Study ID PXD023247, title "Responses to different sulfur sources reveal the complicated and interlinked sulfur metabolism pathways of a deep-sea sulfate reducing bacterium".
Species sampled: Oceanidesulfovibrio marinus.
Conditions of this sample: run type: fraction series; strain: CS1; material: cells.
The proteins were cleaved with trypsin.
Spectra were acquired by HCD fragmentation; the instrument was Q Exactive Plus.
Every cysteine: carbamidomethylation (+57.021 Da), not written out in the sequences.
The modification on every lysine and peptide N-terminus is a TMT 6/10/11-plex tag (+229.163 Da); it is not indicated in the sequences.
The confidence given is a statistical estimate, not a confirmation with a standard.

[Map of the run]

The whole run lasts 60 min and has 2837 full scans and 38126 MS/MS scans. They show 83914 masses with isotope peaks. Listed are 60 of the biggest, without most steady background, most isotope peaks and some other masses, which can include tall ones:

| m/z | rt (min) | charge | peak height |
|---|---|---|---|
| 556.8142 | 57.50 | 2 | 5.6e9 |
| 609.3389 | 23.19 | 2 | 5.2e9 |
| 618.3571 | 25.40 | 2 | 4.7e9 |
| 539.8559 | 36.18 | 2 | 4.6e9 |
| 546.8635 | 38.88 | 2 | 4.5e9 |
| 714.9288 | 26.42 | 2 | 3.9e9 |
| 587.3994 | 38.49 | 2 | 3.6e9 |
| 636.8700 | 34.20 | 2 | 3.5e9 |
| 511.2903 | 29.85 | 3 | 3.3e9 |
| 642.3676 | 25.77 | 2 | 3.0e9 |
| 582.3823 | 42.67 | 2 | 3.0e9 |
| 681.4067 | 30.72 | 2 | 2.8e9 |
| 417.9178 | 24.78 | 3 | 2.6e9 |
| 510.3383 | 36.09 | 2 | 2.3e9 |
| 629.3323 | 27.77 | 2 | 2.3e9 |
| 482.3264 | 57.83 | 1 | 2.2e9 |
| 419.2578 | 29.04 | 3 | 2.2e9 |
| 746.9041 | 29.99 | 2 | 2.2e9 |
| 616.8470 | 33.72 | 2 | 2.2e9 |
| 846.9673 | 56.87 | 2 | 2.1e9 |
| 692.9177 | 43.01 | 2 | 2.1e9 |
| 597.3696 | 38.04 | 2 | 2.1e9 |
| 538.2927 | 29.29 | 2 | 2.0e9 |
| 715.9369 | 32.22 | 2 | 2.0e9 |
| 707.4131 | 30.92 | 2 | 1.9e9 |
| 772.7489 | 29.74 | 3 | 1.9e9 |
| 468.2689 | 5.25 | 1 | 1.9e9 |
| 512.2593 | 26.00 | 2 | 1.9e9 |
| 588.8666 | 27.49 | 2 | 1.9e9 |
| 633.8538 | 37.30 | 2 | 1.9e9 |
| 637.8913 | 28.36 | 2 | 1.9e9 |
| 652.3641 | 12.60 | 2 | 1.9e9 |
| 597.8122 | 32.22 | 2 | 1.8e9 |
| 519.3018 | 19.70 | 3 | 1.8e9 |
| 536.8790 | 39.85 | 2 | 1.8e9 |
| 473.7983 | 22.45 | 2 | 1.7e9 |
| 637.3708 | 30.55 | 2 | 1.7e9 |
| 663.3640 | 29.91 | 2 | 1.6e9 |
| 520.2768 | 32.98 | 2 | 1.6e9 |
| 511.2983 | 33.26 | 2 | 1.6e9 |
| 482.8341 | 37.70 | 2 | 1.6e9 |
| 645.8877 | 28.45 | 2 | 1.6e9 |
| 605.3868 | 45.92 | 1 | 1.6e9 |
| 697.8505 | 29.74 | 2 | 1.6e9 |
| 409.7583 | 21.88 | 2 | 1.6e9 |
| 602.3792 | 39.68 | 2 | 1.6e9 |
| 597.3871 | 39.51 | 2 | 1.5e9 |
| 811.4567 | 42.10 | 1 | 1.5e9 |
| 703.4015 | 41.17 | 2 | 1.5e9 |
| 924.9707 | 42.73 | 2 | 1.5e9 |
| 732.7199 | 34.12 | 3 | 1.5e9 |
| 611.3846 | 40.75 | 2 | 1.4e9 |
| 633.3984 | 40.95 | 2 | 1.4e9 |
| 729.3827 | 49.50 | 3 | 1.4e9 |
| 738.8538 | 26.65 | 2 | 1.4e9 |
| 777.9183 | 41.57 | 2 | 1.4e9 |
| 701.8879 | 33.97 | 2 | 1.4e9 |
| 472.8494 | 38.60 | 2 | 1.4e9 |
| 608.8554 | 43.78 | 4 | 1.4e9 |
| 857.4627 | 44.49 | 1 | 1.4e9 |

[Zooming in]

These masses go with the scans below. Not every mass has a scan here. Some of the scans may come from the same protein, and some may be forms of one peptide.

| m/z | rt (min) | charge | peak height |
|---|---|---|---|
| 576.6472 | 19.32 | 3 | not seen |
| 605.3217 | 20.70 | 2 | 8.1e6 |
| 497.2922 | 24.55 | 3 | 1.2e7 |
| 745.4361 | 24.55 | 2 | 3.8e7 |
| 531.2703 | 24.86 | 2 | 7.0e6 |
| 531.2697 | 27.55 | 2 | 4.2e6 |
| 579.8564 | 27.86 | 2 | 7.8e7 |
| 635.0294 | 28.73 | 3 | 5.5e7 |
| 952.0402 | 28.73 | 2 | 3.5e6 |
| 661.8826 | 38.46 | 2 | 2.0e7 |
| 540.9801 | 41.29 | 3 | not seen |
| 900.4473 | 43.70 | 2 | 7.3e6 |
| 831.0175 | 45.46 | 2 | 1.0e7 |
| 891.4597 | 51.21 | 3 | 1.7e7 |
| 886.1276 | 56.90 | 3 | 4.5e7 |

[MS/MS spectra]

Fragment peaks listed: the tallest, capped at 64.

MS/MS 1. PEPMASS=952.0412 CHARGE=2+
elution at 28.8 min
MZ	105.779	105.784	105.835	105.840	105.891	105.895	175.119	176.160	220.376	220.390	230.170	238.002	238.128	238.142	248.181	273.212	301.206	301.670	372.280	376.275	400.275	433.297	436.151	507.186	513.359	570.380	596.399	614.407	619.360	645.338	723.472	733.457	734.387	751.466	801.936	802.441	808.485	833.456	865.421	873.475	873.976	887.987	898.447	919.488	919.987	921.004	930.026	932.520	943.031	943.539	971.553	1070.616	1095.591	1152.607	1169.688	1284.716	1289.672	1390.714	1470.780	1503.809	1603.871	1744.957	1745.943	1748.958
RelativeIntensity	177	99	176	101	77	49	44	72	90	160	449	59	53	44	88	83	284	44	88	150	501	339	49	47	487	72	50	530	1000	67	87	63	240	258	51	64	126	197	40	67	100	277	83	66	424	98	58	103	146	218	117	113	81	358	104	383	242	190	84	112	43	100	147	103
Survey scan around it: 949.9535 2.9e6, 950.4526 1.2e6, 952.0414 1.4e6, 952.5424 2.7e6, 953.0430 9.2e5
Fragment assignments: {"y1": 376.28, "y2": 433.30, "y4": 619.36, "y5": 734.39, "y6": 833.46, "y7": 932.52, "y8": 1095.59, "y9": 1152.61, "y10": 1289.67, "y10^2": 645.34, "y11": 1390.71, "y12": 1503.81, "y13^2": 801.94, "b1": 301.21, "b2": 400.28, "b3": 513.36, "b4": 614.41, "b5": 751.47, "b6": 808.49, "b7": 971.55, "b8": 1070.62, "b9": 1169.69, "b10": 1284.72, "b12": 1470.78, "b4-18": 596.40, "b5-18": 733.46, "a1": 273.21, "a2": 372.28, "a5": 723.47, "precursor-18^2": 943.03, "intact tag": 230.17, "y13^2 iso1": 802.44, "precursor-18^2 iso1": 943.54}
Assignment: AVLTHGYVVDGEGK [99%]
Protein: Isoleucine--tRNA ligase (ileS, A0A6P1ZMJ1)

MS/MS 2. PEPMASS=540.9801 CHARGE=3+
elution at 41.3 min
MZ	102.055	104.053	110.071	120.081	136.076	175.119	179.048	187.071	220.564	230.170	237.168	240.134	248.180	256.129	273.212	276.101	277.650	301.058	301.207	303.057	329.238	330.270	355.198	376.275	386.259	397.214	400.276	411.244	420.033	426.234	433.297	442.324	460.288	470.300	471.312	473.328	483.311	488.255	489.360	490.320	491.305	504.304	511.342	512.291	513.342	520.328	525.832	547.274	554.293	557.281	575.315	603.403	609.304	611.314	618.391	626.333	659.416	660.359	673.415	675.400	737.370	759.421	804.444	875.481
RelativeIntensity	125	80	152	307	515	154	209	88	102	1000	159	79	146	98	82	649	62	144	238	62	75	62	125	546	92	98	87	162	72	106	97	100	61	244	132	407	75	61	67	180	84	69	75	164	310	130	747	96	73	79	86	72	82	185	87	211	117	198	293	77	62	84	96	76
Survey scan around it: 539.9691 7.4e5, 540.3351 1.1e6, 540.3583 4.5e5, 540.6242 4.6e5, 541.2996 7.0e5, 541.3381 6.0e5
Fragment assignments: {"y1": 179.05, "y2": 276.10, "b1": 301.21, "b2": 400.28, "b3": 471.31, "b5": 675.40, "b6": 804.44, "b7": 875.48, "b9^2": 673.42, "a1": 273.21, "immonium E": 102.06, "immonium F": 120.08, "intact tag": 230.17}
Assignment: AVAFGEALKPC [99%]
Protein: Serine hydroxymethyltransferase (glyA, A0ABX6NE86)

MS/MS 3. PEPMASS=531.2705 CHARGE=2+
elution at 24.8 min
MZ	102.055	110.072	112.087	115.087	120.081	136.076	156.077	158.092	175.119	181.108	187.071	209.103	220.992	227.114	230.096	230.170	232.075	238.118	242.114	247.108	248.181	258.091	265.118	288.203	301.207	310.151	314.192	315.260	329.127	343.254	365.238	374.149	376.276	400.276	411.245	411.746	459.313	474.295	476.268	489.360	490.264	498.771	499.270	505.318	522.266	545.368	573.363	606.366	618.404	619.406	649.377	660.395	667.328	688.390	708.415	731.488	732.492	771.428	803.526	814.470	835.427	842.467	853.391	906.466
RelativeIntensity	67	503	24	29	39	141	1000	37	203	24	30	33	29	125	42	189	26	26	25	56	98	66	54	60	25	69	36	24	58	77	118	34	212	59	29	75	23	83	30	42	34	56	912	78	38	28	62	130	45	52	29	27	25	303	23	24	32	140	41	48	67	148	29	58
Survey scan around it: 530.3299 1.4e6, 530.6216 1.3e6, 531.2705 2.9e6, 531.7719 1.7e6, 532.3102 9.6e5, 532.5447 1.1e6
Fragment assignments: {"y1": 156.08, "y2": 227.11, "y3": 374.15, "b1": 343.25, "b2": 474.30, "b3": 573.36, "b4": 688.39, "b5": 835.43, "b6": 906.47, "y2-18": 209.10, "y3-64": 310.15, "b5-64": 771.43, "b6-64": 842.47, "a1": 315.26, "a3": 545.37, "a4": 660.40, "precursor-64^2": 499.27, "precursor-18^2": 522.27, "immonium H": 110.07, "intact tag": 230.17}
Assignment: LMVDM[Oxidation]AH [99%]
Protein: Serine hydroxymethyltransferase (glyA, A0ABX6NE86)

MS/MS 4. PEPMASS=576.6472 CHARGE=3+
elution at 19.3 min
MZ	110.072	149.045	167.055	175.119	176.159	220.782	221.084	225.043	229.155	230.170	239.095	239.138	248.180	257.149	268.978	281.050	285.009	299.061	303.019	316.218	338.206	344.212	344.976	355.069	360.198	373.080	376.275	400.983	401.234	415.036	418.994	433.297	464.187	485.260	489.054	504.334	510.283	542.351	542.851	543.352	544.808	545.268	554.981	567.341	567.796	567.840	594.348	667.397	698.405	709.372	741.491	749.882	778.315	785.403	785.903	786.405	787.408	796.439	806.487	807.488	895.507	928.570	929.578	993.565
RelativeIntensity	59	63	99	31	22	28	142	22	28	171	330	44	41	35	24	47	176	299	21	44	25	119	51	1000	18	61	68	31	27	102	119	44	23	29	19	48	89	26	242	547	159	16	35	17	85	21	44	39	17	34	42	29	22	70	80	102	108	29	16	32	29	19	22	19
Fragment assignments: {"y1": 376.28, "y3": 594.35, "y4": 709.37, "b5^2": 510.28, "b6^2": 567.80, "intact tag": 230.17}
Assignment: GMKEDDMSK [90%]
Protein: Serine hydroxymethyltransferase (glyA, A0ABX6NE86)

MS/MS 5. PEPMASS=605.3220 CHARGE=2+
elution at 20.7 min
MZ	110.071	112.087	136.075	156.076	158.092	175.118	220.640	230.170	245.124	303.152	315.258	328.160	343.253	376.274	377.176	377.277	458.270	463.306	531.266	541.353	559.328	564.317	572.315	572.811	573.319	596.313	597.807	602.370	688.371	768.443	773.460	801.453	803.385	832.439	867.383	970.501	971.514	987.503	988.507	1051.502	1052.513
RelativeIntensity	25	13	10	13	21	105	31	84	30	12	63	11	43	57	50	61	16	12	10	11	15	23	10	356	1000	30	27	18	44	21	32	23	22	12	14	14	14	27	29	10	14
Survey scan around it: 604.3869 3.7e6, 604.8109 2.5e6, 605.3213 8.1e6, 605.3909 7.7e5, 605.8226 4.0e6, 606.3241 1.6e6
Fragment assignments: {"y1": 175.12, "y7": 867.38, "b1": 343.25, "b3": 559.33, "b4": 688.37, "b5": 801.45, "y1-17": 158.09, "y2-17": 245.12, "y4-64": 458.27, "y7-64": 803.39, "a1": 315.26, "a5": 773.46, "precursor-64^2": 573.32, "precursor-18^2": 596.31, "immonium R-17": 112.09, "intact tag": 230.17}
Assignment: ISEEIM[Oxidation]SR [99%]
Protein: Isoleucine--tRNA ligase (ileS, A0A6P1ZMJ1)

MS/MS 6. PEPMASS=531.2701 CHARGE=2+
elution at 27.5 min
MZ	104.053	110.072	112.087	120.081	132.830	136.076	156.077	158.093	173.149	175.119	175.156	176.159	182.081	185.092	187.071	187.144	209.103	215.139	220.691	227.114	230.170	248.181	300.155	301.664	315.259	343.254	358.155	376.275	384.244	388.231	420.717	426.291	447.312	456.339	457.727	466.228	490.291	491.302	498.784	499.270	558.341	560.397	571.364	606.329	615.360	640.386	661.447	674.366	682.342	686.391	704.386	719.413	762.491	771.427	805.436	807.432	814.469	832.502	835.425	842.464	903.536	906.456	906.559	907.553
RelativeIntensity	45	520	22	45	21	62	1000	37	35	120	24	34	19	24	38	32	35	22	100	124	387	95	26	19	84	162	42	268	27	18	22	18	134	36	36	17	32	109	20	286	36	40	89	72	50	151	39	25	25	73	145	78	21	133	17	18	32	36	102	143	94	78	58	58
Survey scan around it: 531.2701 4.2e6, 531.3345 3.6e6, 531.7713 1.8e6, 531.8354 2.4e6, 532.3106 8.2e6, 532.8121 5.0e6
The same precursor as scan 3, but 3 min later. A modification may sit on another residue here, which would move the fragments between the two sites. Shared peaks include that scan's b1, b5, b6, y1 and y2.
Fragment assignments: {"y1": 156.08, "y2": 227.11, "y3": 358.16, "b1": 343.25, "b2": 490.29, "b4": 704.39, "b5": 835.43, "b6": 906.46, "y2-18": 209.10, "b2-64": 426.29, "b4-64": 640.39, "b5-64": 771.43, "b6-64": 842.46, "a1": 315.26, "a5": 807.43, "precursor-64^2": 499.27, "immonium M": 104.05, "immonium H": 110.07, "intact tag": 230.17}
Assignment: LM[Oxidation]VDMAH [98%]
Protein: Serine hydroxymethyltransferase (glyA, A0ABX6NE86)

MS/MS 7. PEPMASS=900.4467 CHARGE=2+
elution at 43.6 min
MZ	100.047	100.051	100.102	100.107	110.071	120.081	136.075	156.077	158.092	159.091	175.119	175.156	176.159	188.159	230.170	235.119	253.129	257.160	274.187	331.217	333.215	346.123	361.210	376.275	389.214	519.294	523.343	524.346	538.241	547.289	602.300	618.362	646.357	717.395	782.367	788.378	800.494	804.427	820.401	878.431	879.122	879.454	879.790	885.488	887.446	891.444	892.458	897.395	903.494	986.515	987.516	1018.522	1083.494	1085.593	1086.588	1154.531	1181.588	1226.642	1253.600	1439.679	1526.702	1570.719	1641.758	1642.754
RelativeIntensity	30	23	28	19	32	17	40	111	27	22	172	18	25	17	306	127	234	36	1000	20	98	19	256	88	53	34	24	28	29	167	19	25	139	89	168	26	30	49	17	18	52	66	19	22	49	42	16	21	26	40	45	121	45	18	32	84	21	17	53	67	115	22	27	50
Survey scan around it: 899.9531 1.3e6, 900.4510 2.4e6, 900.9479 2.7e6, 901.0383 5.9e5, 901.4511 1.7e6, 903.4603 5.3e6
Fragment assignments: {"y1": 175.12, "y2": 274.19, "y3": 389.21, "y6": 782.37, "y7": 897.40, "y9": 1083.49, "y10": 1154.53, "y11": 1253.60, "y12": 1439.68, "b1": 361.21, "b2": 547.29, "b3": 646.36, "b4": 717.40, "b5": 804.43, "b6": 903.49, "b7": 1018.52, "b8": 1181.59, "b11": 1526.70, "y1-17": 158.09, "y2-17": 257.16, "b6-18": 885.49, "a1": 333.22, "a2": 519.29, "a3": 618.36, "precursor-18^2": 891.44, "internal TED": 346.12, "immonium Y": 136.08, "immonium W": 159.09, "intact tag": 230.17}
Assignment: MWVASVDYTEDVR [99%]
Protein: Isoleucine--tRNA ligase (ileS, A0A6P1ZMJ1)

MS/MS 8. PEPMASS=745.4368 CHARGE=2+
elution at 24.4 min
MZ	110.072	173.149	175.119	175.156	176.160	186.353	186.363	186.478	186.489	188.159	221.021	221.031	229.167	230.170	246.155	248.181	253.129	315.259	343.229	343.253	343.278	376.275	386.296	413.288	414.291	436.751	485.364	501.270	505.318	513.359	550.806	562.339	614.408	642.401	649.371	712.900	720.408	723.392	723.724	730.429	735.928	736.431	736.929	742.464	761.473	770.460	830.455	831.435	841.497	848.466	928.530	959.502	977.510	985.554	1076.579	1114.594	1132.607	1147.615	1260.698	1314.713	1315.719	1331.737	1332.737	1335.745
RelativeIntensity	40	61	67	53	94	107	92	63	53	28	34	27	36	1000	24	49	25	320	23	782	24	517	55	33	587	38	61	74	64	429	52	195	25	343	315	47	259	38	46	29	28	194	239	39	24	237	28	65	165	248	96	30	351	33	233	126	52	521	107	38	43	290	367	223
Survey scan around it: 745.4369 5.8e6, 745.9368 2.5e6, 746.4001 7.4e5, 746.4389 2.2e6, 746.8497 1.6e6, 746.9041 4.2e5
Fragment assignments: {"y1": 376.28, "y2": 505.32, "y3": 562.34, "y4": 649.37, "y5": 720.41, "y6": 848.47, "y7": 977.51, "y8": 1076.58, "y9": 1147.62, "b1": 343.25, "b2": 414.29, "b3": 513.36, "b4": 642.40, "b5": 770.46, "b6": 841.50, "b7": 928.53, "b8": 985.55, "b9": 1114.59, "y6-18": 830.46, "y6-17": 831.44, "y7-18": 959.50, "a1": 315.26, "a2": 386.30, "a3": 485.36, "a4": 614.41, "a5": 742.46, "precursor-18^2": 736.43, "intact tag": 230.17, "precursor-18^2 iso1": 736.93}
Assignment: IAVEQASGEK [99%]
Protein: Isoleucine--tRNA ligase (ileS, A0A6P1ZMJ1)

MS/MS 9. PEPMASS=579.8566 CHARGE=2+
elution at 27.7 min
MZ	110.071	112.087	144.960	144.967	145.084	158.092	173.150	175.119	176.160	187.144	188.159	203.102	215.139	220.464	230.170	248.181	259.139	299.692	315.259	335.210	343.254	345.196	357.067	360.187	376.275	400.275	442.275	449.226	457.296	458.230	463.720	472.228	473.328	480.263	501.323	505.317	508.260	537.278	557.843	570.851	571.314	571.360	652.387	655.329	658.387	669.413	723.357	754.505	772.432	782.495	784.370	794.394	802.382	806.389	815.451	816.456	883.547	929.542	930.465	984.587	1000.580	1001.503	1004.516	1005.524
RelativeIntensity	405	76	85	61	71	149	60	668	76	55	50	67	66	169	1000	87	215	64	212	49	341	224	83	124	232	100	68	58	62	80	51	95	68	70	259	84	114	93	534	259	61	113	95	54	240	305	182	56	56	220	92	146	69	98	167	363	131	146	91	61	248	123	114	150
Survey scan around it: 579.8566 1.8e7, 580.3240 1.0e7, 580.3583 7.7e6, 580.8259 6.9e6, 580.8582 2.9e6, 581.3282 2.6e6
Fragment assignments: {"y1": 175.12, "y6": 658.39, "y8": 816.46, "b1": 343.25, "b2": 400.28, "b3": 501.32, "b5": 669.41, "b6": 782.50, "b7": 883.55, "b8": 984.59, "y1-17": 158.09, "y2-17": 259.14, "y3-17": 360.19, "a1": 315.26, "a3": 473.33, "a6": 754.51, "precursor-18^2": 570.85, "immonium R-17": 112.09, "intact tag": 230.17}
Assignment: LGTPALTTR [99%]
Protein: Serine hydroxymethyltransferase (glyA, A0ABX6NE86)

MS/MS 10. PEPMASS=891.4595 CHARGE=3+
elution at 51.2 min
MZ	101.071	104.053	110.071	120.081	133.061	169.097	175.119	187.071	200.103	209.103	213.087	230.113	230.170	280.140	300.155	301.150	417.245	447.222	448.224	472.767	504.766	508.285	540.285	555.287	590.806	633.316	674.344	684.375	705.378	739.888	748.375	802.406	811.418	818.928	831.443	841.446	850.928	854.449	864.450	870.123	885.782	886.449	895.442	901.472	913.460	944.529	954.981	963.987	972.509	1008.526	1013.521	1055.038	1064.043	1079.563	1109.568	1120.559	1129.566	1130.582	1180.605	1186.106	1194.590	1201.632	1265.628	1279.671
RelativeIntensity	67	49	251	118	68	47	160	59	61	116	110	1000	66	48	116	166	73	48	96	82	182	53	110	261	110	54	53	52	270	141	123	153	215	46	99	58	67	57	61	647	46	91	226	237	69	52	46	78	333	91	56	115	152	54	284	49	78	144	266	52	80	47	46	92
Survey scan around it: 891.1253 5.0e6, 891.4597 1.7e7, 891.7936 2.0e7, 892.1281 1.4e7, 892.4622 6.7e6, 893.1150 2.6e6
Fragment assignments: {"y1": 175.12, "y3": 417.25, "y5": 674.34, "y6": 802.41, "y7": 901.47, "y8": 972.51, "y9": 1109.57, "y9^2": 555.29, "y10": 1180.61, "y10^2": 590.81, "y11": 1279.67, "y13^2": 739.89, "b4": 748.38, "b5": 895.44, "b6": 1008.53, "b7": 1079.56, "b8": 1194.59, "b9": 1265.63, "b13^2": 850.93, "b14^2": 886.45, "b17^2": 1064.04, "b4-64": 684.38, "b5-64": 831.44, "b6-64": 944.53, "b9-64": 1201.63, "b17-18^2": 1055.04, "precursor-64^3": 870.12, "precursor-17^3": 885.78, "internal AD": 187.07, "internal AQ": 200.10, "internal AH": 209.10, "internal AHA": 280.14, "internal LAD": 300.16, "internal FLAD": 447.22, "immonium Q": 101.07, "immonium M": 104.05, "immonium H": 110.07, "immonium F": 120.08, "intact tag": 230.17}
Assignment: M[Oxidation]EELFLADAQVAHAVQQEIER [99%]
Protein: Serine hydroxymethyltransferase (glyA, A0ABX6NE86)

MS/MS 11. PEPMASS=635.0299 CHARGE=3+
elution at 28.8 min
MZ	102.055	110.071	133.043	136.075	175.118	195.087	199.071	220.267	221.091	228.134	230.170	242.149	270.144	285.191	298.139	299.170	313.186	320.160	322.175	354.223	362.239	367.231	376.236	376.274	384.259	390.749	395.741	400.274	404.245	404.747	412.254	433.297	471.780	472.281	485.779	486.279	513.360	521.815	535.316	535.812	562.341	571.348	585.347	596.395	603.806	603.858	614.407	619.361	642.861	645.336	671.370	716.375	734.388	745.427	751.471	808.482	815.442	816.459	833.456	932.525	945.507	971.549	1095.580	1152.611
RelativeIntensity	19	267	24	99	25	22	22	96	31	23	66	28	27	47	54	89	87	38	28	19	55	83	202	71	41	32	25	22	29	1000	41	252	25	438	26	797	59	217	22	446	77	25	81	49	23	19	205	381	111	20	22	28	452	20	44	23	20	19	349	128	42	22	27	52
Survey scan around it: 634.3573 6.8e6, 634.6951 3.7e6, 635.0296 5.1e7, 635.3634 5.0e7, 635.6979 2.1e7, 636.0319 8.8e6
The same neutral mass as scan 1, in a different charge state and at about the same time. Shared peaks include that scan's y2, y4, y5, y6, y7, y8, y9 and y10^2.
Fragment assignments: {"y1": 376.27, "y2": 433.30, "y3": 562.34, "y4": 619.36, "y5": 734.39, "y6": 833.46, "y7": 932.53, "y8": 1095.58, "y9": 1152.61, "y10^2": 645.34, "b2": 400.27, "b3": 513.36, "b4": 614.41, "b5": 751.47, "b5^2": 376.24, "b6": 808.48, "b6^2": 404.75, "b7": 971.55, "b7^2": 486.28, "b8^2": 535.81, "b9^2": 585.35, "b10^2": 642.86, "b11^2": 671.37, "y5-18": 716.38, "y6-18": 815.44, "b4-18": 596.40, "b5-18^2": 367.23, "b6-18^2": 395.74, "internal HG": 195.09, "internal GY": 221.09, "internal GYV": 320.16, "immonium E": 102.06, "immonium H": 110.07, "immonium Y": 136.08, "intact tag": 230.17}
Assignment: AVLTHGYVVDGEGK [99%]
Protein: Isoleucine--tRNA ligase (ileS, A0A6P1ZMJ1)

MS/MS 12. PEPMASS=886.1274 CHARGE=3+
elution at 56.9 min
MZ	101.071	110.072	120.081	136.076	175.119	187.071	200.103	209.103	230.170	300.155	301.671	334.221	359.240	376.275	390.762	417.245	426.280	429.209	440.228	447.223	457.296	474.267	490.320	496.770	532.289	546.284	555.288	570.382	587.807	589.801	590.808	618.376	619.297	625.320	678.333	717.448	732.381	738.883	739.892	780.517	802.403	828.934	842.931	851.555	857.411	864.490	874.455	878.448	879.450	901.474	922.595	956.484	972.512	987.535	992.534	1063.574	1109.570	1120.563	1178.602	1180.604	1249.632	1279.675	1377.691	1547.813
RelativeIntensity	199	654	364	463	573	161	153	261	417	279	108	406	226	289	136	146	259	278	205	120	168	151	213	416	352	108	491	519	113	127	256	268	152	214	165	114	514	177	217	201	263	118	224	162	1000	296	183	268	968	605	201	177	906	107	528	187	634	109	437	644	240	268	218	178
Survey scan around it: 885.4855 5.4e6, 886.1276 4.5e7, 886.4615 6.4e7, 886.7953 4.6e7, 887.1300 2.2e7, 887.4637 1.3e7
Compared with scan 10, the neutral mass is about 16.00 Da lighter. Recurring here: that scan's y7, y8, y9, y9^2, y10, y10^2, y11 and y13^2. Moved by the same mass: that scan's b4 to 732.38, b5 to 879.45, b6 to 992.53, b7 to 1063.57, b8 to 1178.60.
Fragment assignments: {"y1": 175.12, "y3": 417.25, "y4": 546.28, "y6": 802.40, "y7": 901.47, "y8": 972.51, "y9": 1109.57, "y9^2": 555.29, "y10": 1180.60, "y10^2": 590.81, "y11": 1279.68, "y13^2": 739.89, "b3": 619.30, "b4": 732.38, "b5": 879.45, "b6": 992.53, "b7": 1063.57, "b8": 1178.60, "b9": 1249.63, "b10": 1377.69, "b12": 1547.81, "b13^2": 842.93, "b14^2": 878.45, "b18^2": 1120.56, "internal AD": 187.07, "internal AQ": 200.10, "internal AH": 209.10, "internal LAD": 300.16, "internal FLAD": 447.22, "immonium Q": 101.07, "immonium H": 110.07, "immonium F": 120.08, "intact tag": 230.17}
Assignment: MEELFLADAQVAHAVQQEIER [99%]
Protein: Serine hydroxymethyltransferase (glyA, A0ABX6NE86)

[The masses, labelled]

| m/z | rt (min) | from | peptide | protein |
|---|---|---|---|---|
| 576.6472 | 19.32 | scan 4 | GMKEDDMSK | glyA |
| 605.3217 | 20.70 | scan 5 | ISEEIM[Oxidation]SR | ileS |
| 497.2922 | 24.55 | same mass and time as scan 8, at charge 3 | IAVEQASGEK | ileS |
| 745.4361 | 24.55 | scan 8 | IAVEQASGEK | ileS |
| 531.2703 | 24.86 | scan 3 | LMVDM[Oxidation]AH | glyA |
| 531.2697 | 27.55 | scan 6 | LM[Oxidation]VDMAH | glyA |
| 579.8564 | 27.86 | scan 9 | LGTPALTTR | glyA |
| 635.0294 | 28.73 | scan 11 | AVLTHGYVVDGEGK | ileS |
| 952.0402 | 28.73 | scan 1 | AVLTHGYVVDGEGK | ileS |
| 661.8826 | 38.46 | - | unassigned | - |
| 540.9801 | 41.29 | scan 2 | AVAFGEALKPC | glyA |
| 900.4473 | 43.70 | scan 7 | MWVASVDYTEDVR | ileS |
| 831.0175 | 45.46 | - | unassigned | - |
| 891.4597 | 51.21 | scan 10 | M[Oxidation]EELFLADAQVAHAVQQEIER | glyA |
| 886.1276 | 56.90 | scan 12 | MEELFLADAQVAHAVQQEIER | glyA |

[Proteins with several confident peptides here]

- Scans 1, 5, 7, 8 and 11: 4 peptides of Isoleucine--tRNA ligase (ileS, A0A6P1ZMJ1). These scans cover residues 601-614, 640-660 and 903-912 of its 949 residues.
- Scans 2, 3, 4, 6, 9, 10 and 12: 5 peptides of Serine hydroxymethyltransferase (glyA, A0ABX6NE86). These scans cover residues 1-21, 194-200, 267-277 and 358-375 of its 412 residues.